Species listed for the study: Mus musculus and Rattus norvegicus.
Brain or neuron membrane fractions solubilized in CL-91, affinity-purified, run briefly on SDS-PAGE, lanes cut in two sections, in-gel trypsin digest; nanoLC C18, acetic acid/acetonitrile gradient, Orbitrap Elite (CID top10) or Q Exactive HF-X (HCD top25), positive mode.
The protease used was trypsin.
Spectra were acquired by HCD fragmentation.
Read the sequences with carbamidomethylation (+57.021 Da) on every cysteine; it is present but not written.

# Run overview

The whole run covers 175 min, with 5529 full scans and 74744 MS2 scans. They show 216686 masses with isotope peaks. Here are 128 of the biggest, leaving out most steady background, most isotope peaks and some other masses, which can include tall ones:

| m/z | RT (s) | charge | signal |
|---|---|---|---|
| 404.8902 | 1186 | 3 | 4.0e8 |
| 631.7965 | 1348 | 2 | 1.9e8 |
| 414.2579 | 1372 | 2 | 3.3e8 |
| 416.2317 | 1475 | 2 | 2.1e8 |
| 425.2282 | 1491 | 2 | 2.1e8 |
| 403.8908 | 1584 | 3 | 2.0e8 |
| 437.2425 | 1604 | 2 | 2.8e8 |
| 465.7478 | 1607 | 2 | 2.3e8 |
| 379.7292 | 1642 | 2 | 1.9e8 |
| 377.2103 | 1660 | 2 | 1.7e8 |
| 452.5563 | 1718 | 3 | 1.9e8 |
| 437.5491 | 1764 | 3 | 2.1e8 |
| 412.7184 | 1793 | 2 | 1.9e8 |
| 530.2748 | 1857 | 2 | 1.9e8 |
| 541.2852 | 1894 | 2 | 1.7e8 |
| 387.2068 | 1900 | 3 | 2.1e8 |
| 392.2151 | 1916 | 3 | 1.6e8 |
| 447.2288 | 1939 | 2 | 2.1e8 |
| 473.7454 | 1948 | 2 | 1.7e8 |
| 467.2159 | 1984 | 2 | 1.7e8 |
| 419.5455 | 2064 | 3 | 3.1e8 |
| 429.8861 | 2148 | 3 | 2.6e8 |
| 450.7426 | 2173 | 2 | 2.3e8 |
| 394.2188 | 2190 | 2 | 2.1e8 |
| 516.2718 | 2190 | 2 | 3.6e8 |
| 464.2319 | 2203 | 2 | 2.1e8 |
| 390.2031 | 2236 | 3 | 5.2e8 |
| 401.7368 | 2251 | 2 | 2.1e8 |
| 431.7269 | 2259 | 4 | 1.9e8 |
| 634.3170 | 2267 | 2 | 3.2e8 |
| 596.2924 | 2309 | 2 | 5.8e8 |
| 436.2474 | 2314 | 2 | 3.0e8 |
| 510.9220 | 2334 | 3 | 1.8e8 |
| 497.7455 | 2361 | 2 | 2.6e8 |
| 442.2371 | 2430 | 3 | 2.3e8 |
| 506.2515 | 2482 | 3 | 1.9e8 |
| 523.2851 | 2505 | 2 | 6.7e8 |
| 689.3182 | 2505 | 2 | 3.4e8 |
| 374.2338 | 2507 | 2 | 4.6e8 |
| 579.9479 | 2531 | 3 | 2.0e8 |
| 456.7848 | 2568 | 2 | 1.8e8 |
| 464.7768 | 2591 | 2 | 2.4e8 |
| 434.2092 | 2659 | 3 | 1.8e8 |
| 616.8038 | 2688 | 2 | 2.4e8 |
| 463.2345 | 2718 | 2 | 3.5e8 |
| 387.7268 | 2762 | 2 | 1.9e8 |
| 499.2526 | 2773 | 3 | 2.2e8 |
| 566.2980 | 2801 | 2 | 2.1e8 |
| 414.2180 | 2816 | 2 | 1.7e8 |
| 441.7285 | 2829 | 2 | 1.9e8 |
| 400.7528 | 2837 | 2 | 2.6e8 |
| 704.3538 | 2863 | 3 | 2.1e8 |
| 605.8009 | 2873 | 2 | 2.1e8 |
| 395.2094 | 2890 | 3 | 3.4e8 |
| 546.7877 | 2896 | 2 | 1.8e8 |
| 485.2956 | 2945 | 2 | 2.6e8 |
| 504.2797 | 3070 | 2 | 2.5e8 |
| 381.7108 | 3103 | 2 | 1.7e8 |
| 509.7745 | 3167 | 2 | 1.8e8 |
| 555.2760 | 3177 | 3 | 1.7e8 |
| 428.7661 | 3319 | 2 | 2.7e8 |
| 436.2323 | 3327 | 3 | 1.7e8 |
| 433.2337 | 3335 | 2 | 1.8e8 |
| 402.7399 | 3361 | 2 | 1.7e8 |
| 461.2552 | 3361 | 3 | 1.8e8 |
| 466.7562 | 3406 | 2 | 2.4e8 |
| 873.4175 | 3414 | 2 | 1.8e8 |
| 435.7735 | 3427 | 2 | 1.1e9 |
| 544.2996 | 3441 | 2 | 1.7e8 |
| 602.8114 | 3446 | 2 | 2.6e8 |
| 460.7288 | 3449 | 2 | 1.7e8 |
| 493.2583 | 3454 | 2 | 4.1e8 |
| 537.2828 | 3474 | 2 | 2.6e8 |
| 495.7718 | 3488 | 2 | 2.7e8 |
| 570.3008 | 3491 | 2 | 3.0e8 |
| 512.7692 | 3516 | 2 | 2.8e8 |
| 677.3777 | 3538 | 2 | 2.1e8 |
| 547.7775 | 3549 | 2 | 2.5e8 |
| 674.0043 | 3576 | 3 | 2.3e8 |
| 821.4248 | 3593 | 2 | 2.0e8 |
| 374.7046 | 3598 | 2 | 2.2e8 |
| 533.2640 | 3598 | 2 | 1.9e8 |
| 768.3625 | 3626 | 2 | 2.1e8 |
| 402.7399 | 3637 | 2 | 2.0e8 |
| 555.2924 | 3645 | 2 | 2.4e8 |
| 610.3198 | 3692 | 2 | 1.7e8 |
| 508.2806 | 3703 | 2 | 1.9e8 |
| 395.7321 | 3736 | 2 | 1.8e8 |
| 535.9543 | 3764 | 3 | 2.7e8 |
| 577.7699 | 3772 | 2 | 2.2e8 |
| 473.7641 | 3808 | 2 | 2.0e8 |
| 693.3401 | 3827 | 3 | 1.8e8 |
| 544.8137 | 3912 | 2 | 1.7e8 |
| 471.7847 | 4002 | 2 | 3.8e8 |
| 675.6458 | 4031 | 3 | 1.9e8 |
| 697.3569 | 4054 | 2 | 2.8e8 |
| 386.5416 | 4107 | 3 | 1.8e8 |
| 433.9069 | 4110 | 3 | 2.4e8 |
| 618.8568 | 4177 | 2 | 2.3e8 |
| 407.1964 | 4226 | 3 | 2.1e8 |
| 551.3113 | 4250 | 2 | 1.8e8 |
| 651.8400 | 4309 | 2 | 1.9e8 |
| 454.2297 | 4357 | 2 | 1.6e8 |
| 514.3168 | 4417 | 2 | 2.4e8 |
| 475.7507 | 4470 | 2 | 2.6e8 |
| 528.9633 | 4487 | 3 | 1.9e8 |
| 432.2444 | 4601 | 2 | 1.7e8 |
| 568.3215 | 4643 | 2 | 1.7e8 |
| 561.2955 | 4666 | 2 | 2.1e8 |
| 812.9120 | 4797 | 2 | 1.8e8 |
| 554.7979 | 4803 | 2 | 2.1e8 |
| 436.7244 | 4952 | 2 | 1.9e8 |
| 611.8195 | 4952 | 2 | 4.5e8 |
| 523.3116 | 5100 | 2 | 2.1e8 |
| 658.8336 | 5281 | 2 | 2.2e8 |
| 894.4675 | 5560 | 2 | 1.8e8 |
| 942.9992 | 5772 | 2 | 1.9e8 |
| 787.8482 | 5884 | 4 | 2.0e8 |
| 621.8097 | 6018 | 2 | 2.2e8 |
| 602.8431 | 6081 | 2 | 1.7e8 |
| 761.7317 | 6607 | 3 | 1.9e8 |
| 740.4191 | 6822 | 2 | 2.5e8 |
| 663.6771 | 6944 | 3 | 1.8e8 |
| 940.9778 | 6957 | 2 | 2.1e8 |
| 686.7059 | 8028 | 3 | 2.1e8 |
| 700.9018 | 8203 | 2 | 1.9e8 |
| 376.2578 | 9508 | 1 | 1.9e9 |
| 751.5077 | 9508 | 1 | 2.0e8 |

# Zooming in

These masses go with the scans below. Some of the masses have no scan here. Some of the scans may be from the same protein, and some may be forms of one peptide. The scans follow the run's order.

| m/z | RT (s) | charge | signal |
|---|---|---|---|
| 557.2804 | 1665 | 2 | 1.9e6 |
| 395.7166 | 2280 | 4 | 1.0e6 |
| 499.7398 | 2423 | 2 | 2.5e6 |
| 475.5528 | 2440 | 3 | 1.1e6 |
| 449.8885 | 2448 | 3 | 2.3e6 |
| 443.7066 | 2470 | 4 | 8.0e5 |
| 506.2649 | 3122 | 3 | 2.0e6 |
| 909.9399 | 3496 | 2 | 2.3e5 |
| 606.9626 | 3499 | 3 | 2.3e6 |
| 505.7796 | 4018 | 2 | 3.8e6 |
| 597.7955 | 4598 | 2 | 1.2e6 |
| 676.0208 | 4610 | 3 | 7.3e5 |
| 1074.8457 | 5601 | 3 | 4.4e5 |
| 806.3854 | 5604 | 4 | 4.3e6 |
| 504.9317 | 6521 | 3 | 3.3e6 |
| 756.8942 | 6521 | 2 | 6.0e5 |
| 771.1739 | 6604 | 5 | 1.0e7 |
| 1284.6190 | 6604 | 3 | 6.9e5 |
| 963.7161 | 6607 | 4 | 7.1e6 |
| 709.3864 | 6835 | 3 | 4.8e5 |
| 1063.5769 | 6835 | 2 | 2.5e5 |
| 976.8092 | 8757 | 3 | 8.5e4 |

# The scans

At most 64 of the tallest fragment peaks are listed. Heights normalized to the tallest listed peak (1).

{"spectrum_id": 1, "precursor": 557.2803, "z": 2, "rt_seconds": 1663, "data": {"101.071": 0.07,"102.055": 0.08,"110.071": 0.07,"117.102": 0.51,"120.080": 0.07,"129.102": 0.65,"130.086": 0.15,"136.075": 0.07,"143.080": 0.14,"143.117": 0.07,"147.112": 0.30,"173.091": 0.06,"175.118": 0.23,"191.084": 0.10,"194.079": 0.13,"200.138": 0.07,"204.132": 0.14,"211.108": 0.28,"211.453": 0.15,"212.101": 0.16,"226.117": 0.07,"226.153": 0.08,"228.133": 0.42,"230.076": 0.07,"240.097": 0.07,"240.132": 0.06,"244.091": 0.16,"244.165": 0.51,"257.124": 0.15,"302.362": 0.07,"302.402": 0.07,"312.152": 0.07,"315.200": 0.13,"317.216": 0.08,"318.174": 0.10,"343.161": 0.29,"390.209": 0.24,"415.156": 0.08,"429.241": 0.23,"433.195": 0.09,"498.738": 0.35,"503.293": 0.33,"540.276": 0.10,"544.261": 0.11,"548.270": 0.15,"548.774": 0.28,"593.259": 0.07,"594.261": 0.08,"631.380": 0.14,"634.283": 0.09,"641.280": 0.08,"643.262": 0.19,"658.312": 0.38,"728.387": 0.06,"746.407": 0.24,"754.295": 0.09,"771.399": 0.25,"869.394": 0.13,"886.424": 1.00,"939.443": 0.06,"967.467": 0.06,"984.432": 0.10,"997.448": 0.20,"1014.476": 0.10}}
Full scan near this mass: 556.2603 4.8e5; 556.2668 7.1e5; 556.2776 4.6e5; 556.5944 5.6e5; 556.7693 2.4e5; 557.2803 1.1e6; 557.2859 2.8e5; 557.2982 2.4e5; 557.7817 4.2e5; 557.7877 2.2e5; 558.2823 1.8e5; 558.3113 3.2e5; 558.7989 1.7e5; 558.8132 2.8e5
Sequence: VQDINDNAPK (0.99)
Source protein: Cadherin 18 (Cdh18, E9Q9Q6)
Fragment ions: 886.42 = y8 | 129.10 = y1-18 | 244.17 = y2 | 228.13 = b2 | 658.31 = y6 | 498.74 = y9-18^2 | 147.11 = y1 | 343.16 = b3 | 548.77 = prec-17^2 | 211.11 = b2-17 | 771.40 = y7 | 429.24 = y4 | 997.45 = y9-17 | 244.09 = QD internal | 130.09 = y1-17 | 548.27 = prec-18^2 | 315.20 = y3 | 869.39 = y8-17 | 544.26 = y5 | 1014.48 = y9 | 226.15 = y2-18 | 641.28 = y6-17 | 415.16 = NDNA internal | 200.14 = a2 | 101.07 = imm(Q) | 230.08 = ND internal

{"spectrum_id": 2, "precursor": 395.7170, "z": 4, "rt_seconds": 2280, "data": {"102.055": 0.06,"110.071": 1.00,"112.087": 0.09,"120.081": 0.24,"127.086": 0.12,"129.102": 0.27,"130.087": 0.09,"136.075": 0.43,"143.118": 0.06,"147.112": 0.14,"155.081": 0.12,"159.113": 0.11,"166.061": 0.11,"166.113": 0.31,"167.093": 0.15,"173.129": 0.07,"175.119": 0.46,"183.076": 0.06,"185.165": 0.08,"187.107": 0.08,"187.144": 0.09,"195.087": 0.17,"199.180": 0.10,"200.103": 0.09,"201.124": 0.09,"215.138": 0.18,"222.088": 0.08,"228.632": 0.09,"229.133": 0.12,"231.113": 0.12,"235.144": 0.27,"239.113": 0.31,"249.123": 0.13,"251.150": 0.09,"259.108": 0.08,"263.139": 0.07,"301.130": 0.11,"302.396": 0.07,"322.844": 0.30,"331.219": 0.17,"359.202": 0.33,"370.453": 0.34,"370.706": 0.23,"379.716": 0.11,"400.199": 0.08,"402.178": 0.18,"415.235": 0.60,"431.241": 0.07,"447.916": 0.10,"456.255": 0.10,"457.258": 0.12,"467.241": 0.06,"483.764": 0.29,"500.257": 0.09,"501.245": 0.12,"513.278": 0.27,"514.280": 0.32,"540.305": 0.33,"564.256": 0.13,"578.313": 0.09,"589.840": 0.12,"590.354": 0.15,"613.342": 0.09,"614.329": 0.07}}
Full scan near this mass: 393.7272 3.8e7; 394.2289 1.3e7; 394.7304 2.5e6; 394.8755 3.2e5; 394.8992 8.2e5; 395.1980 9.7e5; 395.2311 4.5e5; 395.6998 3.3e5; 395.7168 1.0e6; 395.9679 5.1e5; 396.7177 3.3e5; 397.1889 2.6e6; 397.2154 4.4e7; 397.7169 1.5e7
Sequence: THYVLHAQAIDRR (0.99)
Source protein: Cadherin 18 (Cdh18, E9Q9Q6)
Fragment ions: 110.07 = imm(H) | 415.24 = y7^2 | 175.12 = y1 | 136.08 = imm(Y) | 370.45 = y12^4 | 540.31 = y9^2 | 166.11 = y2^2 | 239.11 = b2 | 322.84 = y8^3 | 483.76 = y8^2 | 513.28 = HYVL internal | 235.14 = YV-28 internal | 370.71 = y12^4+i | 402.18 = b3 | 331.22 = y2 | 589.84 = y10^2 | 501.25 = b4 | 379.72 = y6^2 | 301.13 = HY internal | 456.26 = AIDR internal | 447.92 = y11^3 | 251.15 = LH internal | 112.09 = imm(R-17) | 200.10 = AQ internal | 613.34 = y5-17 | 400.20 = HYV internal | 614.33 = b5 | 263.14 = YV internal

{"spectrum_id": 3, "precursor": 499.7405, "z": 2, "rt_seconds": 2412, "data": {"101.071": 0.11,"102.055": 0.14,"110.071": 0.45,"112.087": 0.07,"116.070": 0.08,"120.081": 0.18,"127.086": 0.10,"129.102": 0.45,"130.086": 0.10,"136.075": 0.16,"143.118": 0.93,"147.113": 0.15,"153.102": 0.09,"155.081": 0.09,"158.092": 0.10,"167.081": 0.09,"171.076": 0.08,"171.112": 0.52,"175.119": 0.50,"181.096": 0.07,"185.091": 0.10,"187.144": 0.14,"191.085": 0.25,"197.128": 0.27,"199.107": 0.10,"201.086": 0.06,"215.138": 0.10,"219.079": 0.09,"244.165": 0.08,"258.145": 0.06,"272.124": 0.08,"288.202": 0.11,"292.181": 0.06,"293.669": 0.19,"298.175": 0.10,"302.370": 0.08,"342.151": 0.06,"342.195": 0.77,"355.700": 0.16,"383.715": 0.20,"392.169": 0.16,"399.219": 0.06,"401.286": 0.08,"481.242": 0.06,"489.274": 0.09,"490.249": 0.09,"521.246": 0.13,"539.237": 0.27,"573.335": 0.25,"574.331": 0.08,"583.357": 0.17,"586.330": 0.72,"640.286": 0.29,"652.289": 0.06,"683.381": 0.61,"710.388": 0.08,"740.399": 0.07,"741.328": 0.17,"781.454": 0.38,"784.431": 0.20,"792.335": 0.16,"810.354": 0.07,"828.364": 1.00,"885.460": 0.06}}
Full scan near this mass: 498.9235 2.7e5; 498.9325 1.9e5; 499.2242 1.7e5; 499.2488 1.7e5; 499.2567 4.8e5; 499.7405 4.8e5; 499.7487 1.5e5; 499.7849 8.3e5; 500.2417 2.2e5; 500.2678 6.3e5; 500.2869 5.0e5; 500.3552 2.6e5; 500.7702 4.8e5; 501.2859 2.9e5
Sequence: AVSTTFGCR (0.99)
Source protein: Disco-interacting protein 2 homolog A (Dip2a, Q8BWT5)
Fragment ions: 828.36 = y7 | 143.12 = a2 | 171.11 = b2 | 175.12 = y1 | 640.29 = y5 | 539.24 = y4 | 120.08 = imm(F) | 741.33 = y6 | 392.17 = y3 | 158.09 = y1-17 | 153.10 = b2-18 | 810.35 = y7-18 | 112.09 = imm(R-17) | 258.15 = b3

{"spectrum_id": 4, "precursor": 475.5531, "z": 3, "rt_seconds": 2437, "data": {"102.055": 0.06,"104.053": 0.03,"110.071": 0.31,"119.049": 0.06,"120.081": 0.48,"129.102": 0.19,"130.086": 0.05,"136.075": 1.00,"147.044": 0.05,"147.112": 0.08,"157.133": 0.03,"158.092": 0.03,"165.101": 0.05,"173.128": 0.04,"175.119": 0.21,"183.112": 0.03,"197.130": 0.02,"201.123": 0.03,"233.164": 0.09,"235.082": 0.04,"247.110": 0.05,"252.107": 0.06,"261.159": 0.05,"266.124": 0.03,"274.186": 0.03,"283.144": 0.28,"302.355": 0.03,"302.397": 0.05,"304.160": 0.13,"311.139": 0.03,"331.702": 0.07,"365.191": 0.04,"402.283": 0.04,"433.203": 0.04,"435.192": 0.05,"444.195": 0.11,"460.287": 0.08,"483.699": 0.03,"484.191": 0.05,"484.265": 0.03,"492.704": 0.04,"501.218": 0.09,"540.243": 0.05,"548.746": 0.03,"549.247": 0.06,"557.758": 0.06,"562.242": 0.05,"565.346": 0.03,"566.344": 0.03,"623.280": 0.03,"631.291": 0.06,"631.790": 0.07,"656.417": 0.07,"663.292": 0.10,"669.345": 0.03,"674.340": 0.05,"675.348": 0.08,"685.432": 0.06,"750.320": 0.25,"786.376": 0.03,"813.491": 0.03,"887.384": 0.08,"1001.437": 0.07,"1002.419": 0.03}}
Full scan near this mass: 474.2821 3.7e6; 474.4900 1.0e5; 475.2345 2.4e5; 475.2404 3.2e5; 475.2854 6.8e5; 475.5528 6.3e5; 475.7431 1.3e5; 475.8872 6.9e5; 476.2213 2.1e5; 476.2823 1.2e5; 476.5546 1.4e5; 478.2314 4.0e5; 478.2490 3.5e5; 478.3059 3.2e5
Sequence: YFINHSTEEER (0.99)
Source protein: Cadherin 18 (Cdh18, E9Q9Q6)
Fragment ions: 136.08 = imm(Y) | 120.08 = imm(F) | 110.07 = imm(H) | 283.14 = a2 | 750.32 = y6 | 175.12 = y1 | 304.16 = y2 | 444.20 = y7^2 | 663.29 = y5 | 501.22 = y8^2 | 233.16 = FI-28 internal | 887.38 = y7 | 1001.44 = y8 | 631.79 = y10^2+i | 252.11 = NH internal | 557.76 = y9^2 | 631.29 = y10^2 | 102.06 = imm(E) | 549.25 = y9-17^2 | 435.19 = y7-18^2 | 562.24 = y4 | 261.16 = FI internal | 365.19 = INH internal | 492.70 = y8-17^2 | 433.20 = y3 | 311.14 = b2 | 158.09 = y1-17 | 548.75 = y9-18^2

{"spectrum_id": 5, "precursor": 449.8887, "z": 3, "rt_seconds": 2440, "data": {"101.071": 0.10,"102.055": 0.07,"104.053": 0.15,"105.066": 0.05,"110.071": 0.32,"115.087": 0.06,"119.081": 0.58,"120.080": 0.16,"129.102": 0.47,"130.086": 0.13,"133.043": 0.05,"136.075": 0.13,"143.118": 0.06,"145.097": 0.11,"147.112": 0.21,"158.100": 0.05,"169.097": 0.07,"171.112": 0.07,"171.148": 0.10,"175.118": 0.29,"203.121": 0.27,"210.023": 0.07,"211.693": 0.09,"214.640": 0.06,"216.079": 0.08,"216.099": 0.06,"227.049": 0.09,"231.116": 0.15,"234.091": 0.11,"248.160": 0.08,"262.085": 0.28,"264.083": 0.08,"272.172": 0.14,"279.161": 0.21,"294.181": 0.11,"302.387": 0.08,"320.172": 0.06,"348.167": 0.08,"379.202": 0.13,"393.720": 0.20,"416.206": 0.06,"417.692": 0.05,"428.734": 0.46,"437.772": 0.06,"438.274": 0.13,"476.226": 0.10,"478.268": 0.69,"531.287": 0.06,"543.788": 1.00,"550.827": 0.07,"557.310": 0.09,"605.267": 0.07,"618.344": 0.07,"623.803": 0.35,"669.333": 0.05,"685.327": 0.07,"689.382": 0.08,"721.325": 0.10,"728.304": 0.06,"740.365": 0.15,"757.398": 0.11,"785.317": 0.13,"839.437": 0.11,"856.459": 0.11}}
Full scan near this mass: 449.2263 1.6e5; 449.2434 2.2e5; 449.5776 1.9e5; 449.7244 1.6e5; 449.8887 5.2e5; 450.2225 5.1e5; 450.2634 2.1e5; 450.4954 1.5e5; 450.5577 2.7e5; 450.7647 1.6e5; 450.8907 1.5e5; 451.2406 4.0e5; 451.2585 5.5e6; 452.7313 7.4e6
Sequence: TCMVVAEERPR (0.99)
Source protein: Disco-interacting protein 2 homolog A (Dip2a, Q8BWT5)
Fragment ions: 543.79 = y9^2 | 478.27 = y8^2 | 428.73 = y7^2 | 623.80 = y10^2 | 175.12 = y1 | 262.09 = b2 | 203.12 = MV-28 internal | 279.16 = y4^2 | 231.12 = MV internal | 104.05 = imm(M) | 740.37 = y6-17 | 272.17 = y2 | 379.20 = y6^2 | 856.46 = y7 | 839.44 = y7-17 | 234.09 = a2 | 757.40 = y6 | 557.31 = y4 | 171.11 = VA internal | 102.06 = imm(E) | 143.12 = VA-28 internal | 416.21 = y10^3 | 214.64 = y3^2 | 669.33 = y5-17 | 133.04 = imm(C(cam))

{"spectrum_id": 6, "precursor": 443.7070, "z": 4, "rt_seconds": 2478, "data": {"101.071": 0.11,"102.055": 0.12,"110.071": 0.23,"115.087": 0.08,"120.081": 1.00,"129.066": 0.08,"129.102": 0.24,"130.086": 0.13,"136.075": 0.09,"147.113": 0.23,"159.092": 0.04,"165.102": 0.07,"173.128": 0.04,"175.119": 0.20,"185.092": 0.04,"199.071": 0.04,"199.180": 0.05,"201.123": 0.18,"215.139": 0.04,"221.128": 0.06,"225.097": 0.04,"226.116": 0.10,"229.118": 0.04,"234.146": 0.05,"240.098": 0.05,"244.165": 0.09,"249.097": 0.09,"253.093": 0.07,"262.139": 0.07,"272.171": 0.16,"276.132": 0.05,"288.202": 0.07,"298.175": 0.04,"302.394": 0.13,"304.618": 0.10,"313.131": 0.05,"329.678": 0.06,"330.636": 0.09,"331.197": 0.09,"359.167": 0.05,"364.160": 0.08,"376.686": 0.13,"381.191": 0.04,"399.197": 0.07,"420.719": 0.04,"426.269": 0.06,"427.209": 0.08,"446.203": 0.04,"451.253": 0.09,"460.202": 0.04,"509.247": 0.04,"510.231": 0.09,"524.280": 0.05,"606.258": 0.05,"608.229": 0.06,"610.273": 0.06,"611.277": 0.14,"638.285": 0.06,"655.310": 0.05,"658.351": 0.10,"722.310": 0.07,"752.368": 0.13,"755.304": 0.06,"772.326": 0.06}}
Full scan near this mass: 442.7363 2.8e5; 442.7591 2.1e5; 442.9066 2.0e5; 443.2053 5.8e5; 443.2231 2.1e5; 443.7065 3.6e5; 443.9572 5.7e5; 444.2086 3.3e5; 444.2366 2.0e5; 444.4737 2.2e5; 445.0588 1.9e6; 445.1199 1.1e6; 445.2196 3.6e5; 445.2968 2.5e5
Sequence: KDHEDFFTPQQHDK (0.99)
Source protein: Protocadherin 7 (Pcdh7, E9Q2S0)
Fragment ions: 120.08 = imm(F) | 129.10 = y1-18 | 110.07 = imm(H) | 147.11 = y1 | 752.37 = y6 | 376.69 = y6^2 | 130.09 = y1-17 | 102.06 = imm(E) | 101.07 = imm(Q) | 226.12 = b2-18 | 304.62 = b5-17^2 | 510.23 = b4 | 427.21 = y7^2 | 364.16 = b3-17 | 253.09 = DH internal | 262.14 = y2 | 399.20 = y3 | 608.23 = b5-17 | 755.30 = b6-17 | 638.29 = y5-17 | 772.33 = b6 | 606.26 = PQQHD internal | 313.13 = b5^2 | 655.31 = y5 | 509.25 = y4-18 | 225.10 = DH-28 internal | 381.19 = b3 | 460.20 = b7^2

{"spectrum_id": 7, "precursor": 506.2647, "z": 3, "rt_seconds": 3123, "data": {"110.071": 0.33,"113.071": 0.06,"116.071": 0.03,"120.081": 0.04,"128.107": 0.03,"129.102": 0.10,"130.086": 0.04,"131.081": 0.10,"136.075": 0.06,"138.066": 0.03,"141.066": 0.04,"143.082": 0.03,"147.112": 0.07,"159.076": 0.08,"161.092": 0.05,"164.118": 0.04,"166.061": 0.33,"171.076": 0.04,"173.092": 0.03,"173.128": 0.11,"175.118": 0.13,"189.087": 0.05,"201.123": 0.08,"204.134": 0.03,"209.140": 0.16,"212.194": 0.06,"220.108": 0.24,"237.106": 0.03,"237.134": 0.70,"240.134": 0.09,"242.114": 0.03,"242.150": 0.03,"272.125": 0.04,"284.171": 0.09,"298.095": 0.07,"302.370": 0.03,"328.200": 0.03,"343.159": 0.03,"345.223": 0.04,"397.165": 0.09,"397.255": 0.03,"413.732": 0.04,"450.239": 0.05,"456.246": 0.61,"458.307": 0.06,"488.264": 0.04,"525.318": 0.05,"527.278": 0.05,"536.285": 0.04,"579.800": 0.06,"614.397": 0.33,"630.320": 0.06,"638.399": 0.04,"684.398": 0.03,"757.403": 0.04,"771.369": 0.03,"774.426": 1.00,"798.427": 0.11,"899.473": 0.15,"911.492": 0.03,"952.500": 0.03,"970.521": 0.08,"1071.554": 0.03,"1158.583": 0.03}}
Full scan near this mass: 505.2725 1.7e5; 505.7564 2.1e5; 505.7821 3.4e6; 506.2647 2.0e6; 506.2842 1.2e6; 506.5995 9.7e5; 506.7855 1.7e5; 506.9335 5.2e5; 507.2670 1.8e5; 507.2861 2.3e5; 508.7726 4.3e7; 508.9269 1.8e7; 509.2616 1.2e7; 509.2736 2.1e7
Sequence: GTVTSTATCIQLHK (0.99)
Source protein: Disco-interacting protein 2 homolog A (Dip2a, Q8BWT5)
Fragment ions: 110.07 = imm(H) | 899.47 = y7 | 798.43 = y6 | 129.10 = y1-18 | 131.08 = a2 | 284.17 = y2 | 240.13 = b3-18 | 159.08 = b2 | 970.52 = y8 | 147.11 = y1 | 579.80 = y10^2 | 630.32 = y11^2 | 450.24 = y7^2 | 527.28 = y9-18^2 | 525.32 = y4 | 130.09 = y1-17 | 141.07 = b2-18 | 638.40 = y5 | 536.29 = y9^2 | 1158.58 = y10 | 397.26 = y3 | 1071.55 = y9 | 952.50 = y8-18

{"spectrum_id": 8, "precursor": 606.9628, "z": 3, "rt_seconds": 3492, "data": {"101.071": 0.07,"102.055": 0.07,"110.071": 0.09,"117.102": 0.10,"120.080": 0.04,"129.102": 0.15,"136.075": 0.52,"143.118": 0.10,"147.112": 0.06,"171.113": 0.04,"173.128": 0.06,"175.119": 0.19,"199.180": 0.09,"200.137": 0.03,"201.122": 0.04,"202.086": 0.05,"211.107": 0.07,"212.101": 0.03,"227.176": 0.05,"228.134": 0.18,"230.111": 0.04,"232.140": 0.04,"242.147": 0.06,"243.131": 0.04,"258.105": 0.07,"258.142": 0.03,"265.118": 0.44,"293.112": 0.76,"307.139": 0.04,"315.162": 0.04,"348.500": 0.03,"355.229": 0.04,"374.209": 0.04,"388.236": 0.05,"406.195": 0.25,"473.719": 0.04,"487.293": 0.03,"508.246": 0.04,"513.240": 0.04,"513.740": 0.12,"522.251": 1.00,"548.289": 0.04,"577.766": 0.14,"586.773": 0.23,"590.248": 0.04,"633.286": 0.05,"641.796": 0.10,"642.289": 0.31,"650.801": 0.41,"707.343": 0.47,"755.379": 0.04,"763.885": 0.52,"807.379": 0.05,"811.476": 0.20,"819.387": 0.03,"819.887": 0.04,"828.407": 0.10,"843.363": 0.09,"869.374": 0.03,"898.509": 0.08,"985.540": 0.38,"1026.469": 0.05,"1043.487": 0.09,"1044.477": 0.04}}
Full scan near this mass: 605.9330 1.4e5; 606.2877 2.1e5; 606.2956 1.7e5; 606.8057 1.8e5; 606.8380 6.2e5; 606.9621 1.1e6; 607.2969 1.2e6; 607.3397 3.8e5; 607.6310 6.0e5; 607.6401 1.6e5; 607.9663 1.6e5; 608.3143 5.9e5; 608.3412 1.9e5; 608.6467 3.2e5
Sequence: YELLQEPGGGGGSGEGRR (0.99)
Source protein: Protocadherin 7 (Pcdh7, E9Q2S0)
Fragment ions: 522.25 = y12^2 | 293.11 = b2 | 763.89 = y16^2 | 136.08 = imm(Y) | 707.34 = y15^2 | 265.12 = a2 | 650.80 = y14^2 | 642.29 = y14-17^2 | 406.20 = b3 | 586.77 = y13^2 | 175.12 = y1 | 577.77 = y13-18^2 | 513.74 = y12-17^2 | 828.41 = y17^2 | 641.80 = y14-18^2 | 1043.49 = y12 | 199.18 = LL-28 internal | 101.07 = imm(Q) | 102.06 = imm(E) | 258.11 = QE internal | 242.15 = LQ internal | 202.09 = GGS internal | 388.24 = y3 | 227.18 = LL internal | 755.38 = y16-17^2 | 819.89 = y17-17^2 | 1044.48 = y12+i | 230.11 = QE-28 internal | 355.23 = LLQ internal | 243.13 = EL internal | 212.10 = PGG internal
Likely co-fragmented peptide: VQSSPNLLAAGR [z=2] - 228.13 = b2 | 232.14 = y2 | 315.16 = b3 | 374.21 = y4 | 487.29 = y5 | 811.48 = y8 | 898.51 = y9 | 985.54 = y10

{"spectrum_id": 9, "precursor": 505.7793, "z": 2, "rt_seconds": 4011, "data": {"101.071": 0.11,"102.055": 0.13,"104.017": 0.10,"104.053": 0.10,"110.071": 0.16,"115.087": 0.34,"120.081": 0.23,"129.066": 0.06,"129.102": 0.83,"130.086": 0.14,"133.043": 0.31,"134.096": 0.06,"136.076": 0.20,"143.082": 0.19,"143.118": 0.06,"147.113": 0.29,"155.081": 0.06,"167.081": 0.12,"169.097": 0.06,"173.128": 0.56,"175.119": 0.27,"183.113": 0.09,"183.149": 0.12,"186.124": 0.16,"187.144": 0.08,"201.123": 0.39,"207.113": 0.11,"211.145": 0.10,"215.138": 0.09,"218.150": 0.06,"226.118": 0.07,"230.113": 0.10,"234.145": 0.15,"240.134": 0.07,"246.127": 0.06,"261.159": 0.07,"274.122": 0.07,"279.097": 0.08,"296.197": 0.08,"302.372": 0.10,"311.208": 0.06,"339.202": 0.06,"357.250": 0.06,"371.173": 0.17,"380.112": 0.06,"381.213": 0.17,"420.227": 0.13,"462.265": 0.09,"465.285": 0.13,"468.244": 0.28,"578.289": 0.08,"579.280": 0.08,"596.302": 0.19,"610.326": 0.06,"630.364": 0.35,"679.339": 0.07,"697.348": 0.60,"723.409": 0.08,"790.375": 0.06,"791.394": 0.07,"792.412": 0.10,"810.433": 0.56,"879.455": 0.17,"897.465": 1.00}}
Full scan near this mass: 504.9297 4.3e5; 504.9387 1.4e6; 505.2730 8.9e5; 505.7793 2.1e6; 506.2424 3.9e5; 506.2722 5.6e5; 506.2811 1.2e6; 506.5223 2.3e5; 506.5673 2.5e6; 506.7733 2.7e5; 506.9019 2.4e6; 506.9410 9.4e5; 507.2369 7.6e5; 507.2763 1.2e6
Sequence: ISLTQSFSK (0.99)
Source protein: Disco-interacting protein 2 homolog A (Dip2a, Q8BWT5)
Fragment ions: 897.47 = y8 | 129.10 = y1-18 | 697.35 = y6 | 810.43 = y7 | 173.13 = a2 | 201.12 = b2 | 147.11 = y1 | 468.24 = y4 | 120.08 = imm(F) | 596.30 = y5 | 381.21 = y3 | 879.46 = y8-18 | 234.15 = y2 | 130.09 = y1-17 | 101.07 = imm(Q) | 230.11 = TQ internal | 183.11 = b2-18 | 215.14 = LT internal | 187.14 = LT-28 internal | 296.20 = b3-18 | 578.29 = y5-18 | 579.28 = y5-17 | 679.34 = y6-18
Likely co-fragmented peptide: AAGGKPAGLCPLCLK [z=3] - 143.08 = b2 | 420.23 = y3 | 610.33 = b8 | 630.36 = y5 | 723.41 = b9

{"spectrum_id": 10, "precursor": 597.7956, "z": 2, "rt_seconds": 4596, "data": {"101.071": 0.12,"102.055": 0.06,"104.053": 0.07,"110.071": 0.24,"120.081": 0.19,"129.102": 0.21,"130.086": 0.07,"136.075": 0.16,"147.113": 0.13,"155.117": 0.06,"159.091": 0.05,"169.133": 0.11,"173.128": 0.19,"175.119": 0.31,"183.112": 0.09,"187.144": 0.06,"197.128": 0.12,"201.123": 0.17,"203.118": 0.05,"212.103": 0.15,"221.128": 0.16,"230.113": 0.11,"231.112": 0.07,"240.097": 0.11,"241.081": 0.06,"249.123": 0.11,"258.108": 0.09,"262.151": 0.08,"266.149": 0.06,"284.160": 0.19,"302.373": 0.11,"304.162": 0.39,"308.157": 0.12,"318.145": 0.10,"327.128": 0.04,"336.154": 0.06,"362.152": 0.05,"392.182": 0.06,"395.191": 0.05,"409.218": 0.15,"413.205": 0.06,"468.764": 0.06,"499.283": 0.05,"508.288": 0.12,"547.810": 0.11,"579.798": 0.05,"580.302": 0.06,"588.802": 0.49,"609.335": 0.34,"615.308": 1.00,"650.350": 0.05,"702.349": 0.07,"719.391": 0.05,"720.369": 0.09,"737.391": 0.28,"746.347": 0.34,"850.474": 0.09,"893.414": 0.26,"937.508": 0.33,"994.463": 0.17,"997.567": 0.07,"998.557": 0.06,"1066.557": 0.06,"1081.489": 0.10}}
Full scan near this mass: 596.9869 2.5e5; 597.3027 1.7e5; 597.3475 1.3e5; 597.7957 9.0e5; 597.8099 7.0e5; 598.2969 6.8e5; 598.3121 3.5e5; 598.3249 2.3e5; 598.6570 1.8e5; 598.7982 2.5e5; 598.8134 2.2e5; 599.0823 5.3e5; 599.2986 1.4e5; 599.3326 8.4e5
Sequence: LSTFMPVDER (0.99)
Source protein: Protocadherin 7 (Pcdh7, E9Q2S0)
Fragment ions: 615.31 = y5 | 304.16 = y2 | 746.35 = y6 | 175.12 = y1 | 893.41 = y7 | 284.16 = b3-18 | 173.13 = a2 | 120.08 = imm(F) | 201.12 = b2 | 994.46 = y8 | 221.13 = TF-28 internal | 308.16 = y5^2 | 197.13 = PV internal | 249.12 = TF internal | 169.13 = PV-28 internal | 1081.49 = y9 | 318.15 = STF-18 internal | 183.11 = b2-18 | 231.11 = TF-18 internal | 104.05 = imm(M) | 102.06 = imm(E) | 336.15 = STF internal
Likely co-fragmented peptide: QESLQTVFSR [z=2] - 258.11 = b2 | 262.15 = y2 | 409.22 = y3 | 508.29 = y4 | 609.34 = y5 | 737.39 = y6 | 850.47 = y7 | 937.51 = y8 | 1066.56 = y9

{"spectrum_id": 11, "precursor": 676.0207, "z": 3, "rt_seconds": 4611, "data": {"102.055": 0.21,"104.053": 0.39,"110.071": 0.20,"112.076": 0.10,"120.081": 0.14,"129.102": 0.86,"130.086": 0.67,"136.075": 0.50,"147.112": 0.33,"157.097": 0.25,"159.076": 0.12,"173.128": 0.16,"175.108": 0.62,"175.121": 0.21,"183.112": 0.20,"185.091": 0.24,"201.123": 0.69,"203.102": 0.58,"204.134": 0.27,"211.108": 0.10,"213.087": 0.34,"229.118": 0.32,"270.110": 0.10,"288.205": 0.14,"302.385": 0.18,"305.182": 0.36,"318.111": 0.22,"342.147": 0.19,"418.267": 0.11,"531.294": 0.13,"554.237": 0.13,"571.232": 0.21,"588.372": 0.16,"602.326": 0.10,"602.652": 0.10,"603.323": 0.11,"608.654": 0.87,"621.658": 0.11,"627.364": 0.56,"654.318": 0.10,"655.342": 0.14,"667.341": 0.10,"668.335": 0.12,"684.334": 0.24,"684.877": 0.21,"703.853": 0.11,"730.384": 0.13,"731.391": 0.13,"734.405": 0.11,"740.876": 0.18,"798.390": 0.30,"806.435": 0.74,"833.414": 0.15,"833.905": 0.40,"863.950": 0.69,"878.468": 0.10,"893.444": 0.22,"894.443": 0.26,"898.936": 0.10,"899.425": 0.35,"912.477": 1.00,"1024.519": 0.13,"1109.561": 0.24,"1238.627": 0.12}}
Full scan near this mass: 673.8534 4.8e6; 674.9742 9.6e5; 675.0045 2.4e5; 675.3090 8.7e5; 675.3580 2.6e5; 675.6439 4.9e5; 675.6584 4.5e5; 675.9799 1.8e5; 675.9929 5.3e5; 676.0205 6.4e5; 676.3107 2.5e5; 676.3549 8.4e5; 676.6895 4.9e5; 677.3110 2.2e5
Sequence: TTPDGSVDSRPLPDVALTGK (0.99)
Source protein: Protocadherin 7 (Pcdh7, E9Q2S0)
Fragment ions: 912.48 = y18^2 | 608.65 = y18^3 | 129.10 = y1-18 | 806.44 = y16^2 | 863.95 = y17^2 | 201.12 = y4-17^2 | 130.09 = y1-17 | 175.11 = a2 | 203.10 = b2 | 627.36 = y12^2 | 305.18 = y3 | 213.09 = PD internal | 147.11 = y1 | 204.13 = y2 | 185.09 = b2-18 | 684.88 = y13^2 | 571.23 = PDGSVD internal | 588.37 = y6 | 159.08 = TG internal | 418.27 = y4 | 734.41 = y14^2 | 270.11 = PDG internal

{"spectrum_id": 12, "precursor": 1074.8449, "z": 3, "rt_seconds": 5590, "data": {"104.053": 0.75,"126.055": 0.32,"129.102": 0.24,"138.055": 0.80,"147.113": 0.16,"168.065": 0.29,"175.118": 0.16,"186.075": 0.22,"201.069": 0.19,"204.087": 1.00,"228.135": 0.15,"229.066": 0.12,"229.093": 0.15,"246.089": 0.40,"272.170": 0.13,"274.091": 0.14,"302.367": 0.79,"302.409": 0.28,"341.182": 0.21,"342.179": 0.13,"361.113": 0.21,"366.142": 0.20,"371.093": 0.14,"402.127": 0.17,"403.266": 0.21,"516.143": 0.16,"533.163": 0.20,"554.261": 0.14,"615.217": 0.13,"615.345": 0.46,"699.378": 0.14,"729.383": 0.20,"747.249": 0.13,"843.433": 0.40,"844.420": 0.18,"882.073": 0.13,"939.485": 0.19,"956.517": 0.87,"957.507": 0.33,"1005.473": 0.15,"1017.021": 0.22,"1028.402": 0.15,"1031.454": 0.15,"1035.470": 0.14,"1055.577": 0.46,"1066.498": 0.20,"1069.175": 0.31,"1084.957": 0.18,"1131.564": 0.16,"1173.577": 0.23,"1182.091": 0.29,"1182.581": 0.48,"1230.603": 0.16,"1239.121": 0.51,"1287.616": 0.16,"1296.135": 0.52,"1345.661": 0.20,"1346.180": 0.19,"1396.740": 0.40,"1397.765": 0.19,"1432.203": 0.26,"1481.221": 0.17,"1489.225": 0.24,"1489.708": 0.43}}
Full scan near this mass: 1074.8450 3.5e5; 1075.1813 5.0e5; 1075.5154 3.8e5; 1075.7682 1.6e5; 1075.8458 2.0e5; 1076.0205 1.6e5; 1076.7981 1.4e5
Sequence: MNN[Deamidated]GDVDLTNDRYSMVGGNLVINNPDKQK (0.95)
Source protein: Contactin-1 (Cntn1, P12960)
Fragment ions: 956.52 = y8 | 104.05 = imm(M) | 1296.14 = y23^2 | 1182.58 = y21^2+i | 1055.58 = y9 | 615.35 = y5 | 1489.71 = y27^2+i | 843.43 = y7 | 1396.74 = y13 | 246.09 = b2 | 957.51 = y8+i | 1069.18 = prec-17^3 | 1182.09 = y21^2 | 129.10 = y1-18 | 1489.23 = y27^2 | 1173.58 = y21-17^2 | 1017.02 = y18^2 | 361.11 = b3 | 341.18 = PDK internal | 403.27 = y3 | 533.16 = b5 | 729.38 = y6 | 1345.66 = y24^2 | 1346.18 = y24^2+i | 939.49 = y8-17 | 1397.77 = y13+i | 402.13 = NN[Deamidated]GD internal | 1131.56 = y20^2 | 1287.62 = y23-17^2 | 147.11 = y1 | 516.14 = b5-17 | 228.14 = NL internal | 229.09 = NN internal | 747.25 = b7 | 342.18 = INN internal | 615.22 = b6-17 | 229.07 = b2-17

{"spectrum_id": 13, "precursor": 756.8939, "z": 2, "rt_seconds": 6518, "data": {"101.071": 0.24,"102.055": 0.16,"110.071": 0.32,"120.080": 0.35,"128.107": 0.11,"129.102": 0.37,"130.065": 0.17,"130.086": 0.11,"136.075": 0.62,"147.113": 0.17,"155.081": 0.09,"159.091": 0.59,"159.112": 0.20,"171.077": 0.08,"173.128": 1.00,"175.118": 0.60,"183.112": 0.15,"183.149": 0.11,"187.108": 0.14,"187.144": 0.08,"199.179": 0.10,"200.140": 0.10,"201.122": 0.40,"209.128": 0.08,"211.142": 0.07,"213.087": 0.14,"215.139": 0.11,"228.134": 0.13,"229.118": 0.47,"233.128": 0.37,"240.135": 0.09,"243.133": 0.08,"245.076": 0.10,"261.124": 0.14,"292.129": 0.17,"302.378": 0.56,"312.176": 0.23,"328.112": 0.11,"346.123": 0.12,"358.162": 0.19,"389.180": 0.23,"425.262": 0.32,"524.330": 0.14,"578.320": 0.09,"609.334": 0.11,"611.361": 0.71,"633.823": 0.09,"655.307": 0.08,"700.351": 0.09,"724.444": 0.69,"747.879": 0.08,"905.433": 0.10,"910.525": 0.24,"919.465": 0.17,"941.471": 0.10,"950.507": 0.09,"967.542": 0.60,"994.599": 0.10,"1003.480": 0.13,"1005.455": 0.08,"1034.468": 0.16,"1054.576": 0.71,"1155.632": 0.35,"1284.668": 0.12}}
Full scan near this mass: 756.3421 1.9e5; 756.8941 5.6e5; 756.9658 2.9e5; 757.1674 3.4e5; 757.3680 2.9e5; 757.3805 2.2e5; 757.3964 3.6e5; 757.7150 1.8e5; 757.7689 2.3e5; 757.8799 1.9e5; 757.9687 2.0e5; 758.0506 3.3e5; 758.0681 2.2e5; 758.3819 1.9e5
Sequence: LDETSGWLSVLHR (0.99)
Source protein: Protocadherin 7 (Pcdh7, E9Q2S0)
Fragment ions: 1054.58 = y9 | 611.36 = y5 | 724.44 = y6 | 175.12 = y1 | 967.54 = y8 | 159.09 = imm(W) | 229.12 = b2 | 201.12 = a2 | 1155.63 = y10 | 110.07 = imm(H) | 425.26 = y3 | 910.53 = y7 | 312.18 = y2 | 159.11 = SV-28 internal | 358.16 = b3 | 102.06 = imm(E) | 524.33 = y4 | 187.11 = SV internal | 1284.67 = y11 | 346.12 = DET internal | 328.11 = DET-18 internal | 245.08 = DE internal | 700.35 = y12^2 | 578.32 = y10^2

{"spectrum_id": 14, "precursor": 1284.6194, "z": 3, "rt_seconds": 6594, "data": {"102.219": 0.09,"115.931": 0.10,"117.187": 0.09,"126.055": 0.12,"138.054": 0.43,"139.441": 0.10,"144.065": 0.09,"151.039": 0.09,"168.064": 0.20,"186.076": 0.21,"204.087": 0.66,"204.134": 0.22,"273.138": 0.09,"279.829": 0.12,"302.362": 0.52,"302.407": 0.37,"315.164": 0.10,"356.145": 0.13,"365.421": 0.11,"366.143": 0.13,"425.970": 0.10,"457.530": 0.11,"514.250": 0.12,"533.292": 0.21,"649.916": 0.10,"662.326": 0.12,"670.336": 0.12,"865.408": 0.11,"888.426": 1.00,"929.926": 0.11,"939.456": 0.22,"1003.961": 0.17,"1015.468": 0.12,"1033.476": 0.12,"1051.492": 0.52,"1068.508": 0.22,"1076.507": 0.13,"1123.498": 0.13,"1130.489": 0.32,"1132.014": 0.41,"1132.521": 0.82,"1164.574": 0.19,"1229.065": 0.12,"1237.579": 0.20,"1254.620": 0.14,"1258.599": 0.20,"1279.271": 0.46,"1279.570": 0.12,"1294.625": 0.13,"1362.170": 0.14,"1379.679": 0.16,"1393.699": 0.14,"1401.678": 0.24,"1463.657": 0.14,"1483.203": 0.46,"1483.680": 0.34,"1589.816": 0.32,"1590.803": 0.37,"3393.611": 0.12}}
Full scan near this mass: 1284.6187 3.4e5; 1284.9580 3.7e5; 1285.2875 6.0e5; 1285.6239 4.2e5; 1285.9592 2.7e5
Sequence: RYGHGVSEEDKGFGPIFEEQPINTIYPEESLEGK (0.90)
Source protein: Contactin-1 (Cntn1, P12960)
Fragment ions: 888.43 = y8 | 1132.52 = b20^2+i | 1051.49 = y9 | 1132.01 = b20^2 | 1590.80 = y14+i | 1483.68 = y26^2 | 1130.49 = b10 | 1589.82 = y14 | 204.13 = y2 | 533.29 = y5 | 1258.60 = b11 | 1164.57 = y10 | 1379.68 = y12 | 1123.50 = b20-17^2 | 356.15 = PEE internal | 1015.47 = b9 | 670.34 = b6 | 662.33 = y6 | 514.25 = b4 | 1033.48 = y9-18 | 929.93 = b17-18^2 | 865.41 = b16^2 | 315.16 = y3-18

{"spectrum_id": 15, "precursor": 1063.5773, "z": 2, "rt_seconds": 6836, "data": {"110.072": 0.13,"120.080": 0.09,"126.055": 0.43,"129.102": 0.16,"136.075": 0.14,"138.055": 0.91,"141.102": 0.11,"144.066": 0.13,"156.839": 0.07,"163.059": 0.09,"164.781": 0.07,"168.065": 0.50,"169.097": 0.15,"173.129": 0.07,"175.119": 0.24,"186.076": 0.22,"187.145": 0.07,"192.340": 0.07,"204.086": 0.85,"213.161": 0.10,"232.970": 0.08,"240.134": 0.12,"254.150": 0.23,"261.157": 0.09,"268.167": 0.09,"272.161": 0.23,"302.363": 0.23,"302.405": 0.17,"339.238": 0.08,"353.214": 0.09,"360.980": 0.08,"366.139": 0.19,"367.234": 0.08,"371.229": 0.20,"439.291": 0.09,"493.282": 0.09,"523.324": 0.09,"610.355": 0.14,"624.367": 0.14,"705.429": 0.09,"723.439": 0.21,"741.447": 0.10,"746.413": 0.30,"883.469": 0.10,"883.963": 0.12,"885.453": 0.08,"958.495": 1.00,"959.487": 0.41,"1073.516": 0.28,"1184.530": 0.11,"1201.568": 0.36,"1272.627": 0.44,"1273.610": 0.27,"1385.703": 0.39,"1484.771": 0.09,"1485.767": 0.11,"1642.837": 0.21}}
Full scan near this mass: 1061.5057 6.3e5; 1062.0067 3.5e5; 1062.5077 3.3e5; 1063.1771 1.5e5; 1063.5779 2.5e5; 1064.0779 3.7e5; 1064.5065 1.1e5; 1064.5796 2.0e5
Sequence: IGTIVGTVLAQDPDSANSLVR (0.99)
Source protein: Cadherin 18 (Cdh18, E9Q9Q6)
Fragment ions: 958.50 = y9 | 1272.63 = y12 | 959.49 = y9+i | 1385.70 = y13 | 1201.57 = y11 | 746.41 = y7 | 1073.52 = y10 | 1273.61 = y12+i | 175.12 = y1 | 272.16 = b3 | 254.15 = b3-18 | 1642.84 = y16 | 723.44 = b8-18 | 371.23 = GTIV internal | 624.37 = b7-18 | 1485.77 = y14+i | 741.45 = b8 | 523.32 = b6-18 | 1484.77 = y14 | 367.23 = b4-18

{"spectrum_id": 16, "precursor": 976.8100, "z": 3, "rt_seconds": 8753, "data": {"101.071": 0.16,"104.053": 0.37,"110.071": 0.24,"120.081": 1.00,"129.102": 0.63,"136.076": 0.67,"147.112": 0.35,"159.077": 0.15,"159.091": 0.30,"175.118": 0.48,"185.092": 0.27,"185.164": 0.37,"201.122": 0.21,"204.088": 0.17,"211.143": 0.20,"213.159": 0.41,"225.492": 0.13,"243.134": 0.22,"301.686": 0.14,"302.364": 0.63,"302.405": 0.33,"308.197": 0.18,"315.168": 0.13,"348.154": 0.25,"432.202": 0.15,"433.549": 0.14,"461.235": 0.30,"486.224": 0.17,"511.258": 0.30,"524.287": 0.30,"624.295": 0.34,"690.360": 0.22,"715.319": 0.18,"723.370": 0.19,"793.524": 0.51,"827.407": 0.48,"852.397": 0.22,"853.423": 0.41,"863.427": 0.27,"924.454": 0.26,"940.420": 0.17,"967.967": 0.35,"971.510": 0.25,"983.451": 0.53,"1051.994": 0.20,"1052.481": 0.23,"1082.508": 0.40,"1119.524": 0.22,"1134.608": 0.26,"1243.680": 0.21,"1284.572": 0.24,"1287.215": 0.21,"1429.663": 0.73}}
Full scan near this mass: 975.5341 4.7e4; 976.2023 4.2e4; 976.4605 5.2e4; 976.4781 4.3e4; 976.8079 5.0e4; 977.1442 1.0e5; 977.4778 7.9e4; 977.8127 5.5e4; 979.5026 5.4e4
Sequence: VIVGDVDEPPLFSMPSYVMEVYENAK (0.90)
Source protein: Cadherin 18 (Cdh18, E9Q9Q6)
Fragment ions: 120.08 = imm(F) | 1429.66 = y12 | 136.08 = imm(Y) | 129.10 = y1-18 | 983.45 = y8 | 827.41 = b8 | 213.16 = b2 | 1082.51 = y9 | 185.16 = a2 | 104.05 = imm(M) | 147.11 = y1 | 624.30 = y5 | 461.24 = y4 | 185.09 = PS internal | 924.45 = b9 | 1134.61 = b11 | 348.15 = PSY internal | 852.40 = y7 | 201.12 = y2-17 | 211.14 = PL internal | 723.37 = y6 | 715.32 = y12^2 | 308.20 = PPL internal | 315.17 = y3-17

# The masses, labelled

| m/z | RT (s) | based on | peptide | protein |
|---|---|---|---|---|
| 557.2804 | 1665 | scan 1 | VQDINDNAPK | Cdh18 |
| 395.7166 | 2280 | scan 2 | THYVLHAQAIDRR | Cdh18 |
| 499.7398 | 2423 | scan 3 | AVSTTFGCR | Dip2a |
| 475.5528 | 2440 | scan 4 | YFINHSTEEER | Cdh18 |
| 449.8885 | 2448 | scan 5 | TCMVVAEERPR | Dip2a |
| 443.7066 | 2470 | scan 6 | KDHEDFFTPQQHDK | Pcdh7 |
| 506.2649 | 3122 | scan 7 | GTVTSTATCIQLHK | Dip2a |
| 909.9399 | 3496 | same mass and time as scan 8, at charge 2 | YELLQEPGGGGGSGEGRR | Pcdh7 |
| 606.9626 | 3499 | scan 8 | YELLQEPGGGGGSGEGRR | Pcdh7 |
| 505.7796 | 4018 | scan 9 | ISLTQSFSK | Dip2a |
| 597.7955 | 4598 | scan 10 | LSTFMPVDER | Pcdh7 |
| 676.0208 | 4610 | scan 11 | TTPDGSVDSRPLPDVALTGK | Pcdh7 |
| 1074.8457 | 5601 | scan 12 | MNN[Deamidated]GDVDLTNDRYSMVGGNLVINNPDKQK | Cntn1 |
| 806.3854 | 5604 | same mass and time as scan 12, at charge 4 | MNN[Deamidated]GDVDLTNDRYSMVGGNLVINNPDKQK | Cntn1 |
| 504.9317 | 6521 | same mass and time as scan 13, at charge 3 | LDETSGWLSVLHR | Pcdh7 |
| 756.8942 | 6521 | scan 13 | LDETSGWLSVLHR | Pcdh7 |
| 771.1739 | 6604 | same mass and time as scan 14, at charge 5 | RYGHGVSEEDKGFGPIFEEQPINTIYPEESLEGK | Cntn1 |
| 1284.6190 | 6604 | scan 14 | RYGHGVSEEDKGFGPIFEEQPINTIYPEESLEGK | Cntn1 |
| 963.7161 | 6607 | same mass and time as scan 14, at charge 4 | RYGHGVSEEDKGFGPIFEEQPINTIYPEESLEGK | Cntn1 |
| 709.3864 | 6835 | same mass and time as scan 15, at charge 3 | IGTIVGTVLAQDPDSANSLVR | Cdh18 |
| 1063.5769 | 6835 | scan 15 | IGTIVGTVLAQDPDSANSLVR | Cdh18 |
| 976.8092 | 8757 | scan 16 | VIVGDVDEPPLFSMPSYVMEVYENAK | Cdh18 |

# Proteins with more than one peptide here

- Scans 1, 2, 4, 15 and 16: 5 peptides of Cadherin 18 (Cdh18, E9Q9Q6). These scans cover residues 122-134, 149-158 and 372-429 of its 790 residues.
- Scans 3, 5, 7 and 9: 4 peptides of Disco-interacting protein 2 homolog A (Dip2a, Q8BWT5). These scans cover residues 963-976, 1229-1248 and 1259-1267 of its 1523 residues.
- Scans 6, 8, 10, 11 and 13: 5 peptides of Protocadherin 7 (Pcdh7, E9Q2S0). These scans cover residues 180-197, 360-372, 917-930, 1116-1135 and 1166-1175 of its 1247 residues.
- Scans 12 and 14: 2 peptides of Contactin-1 (Cntn1, P12960). These scans cover residues 27-60 and 79-107 of its 1020 residues.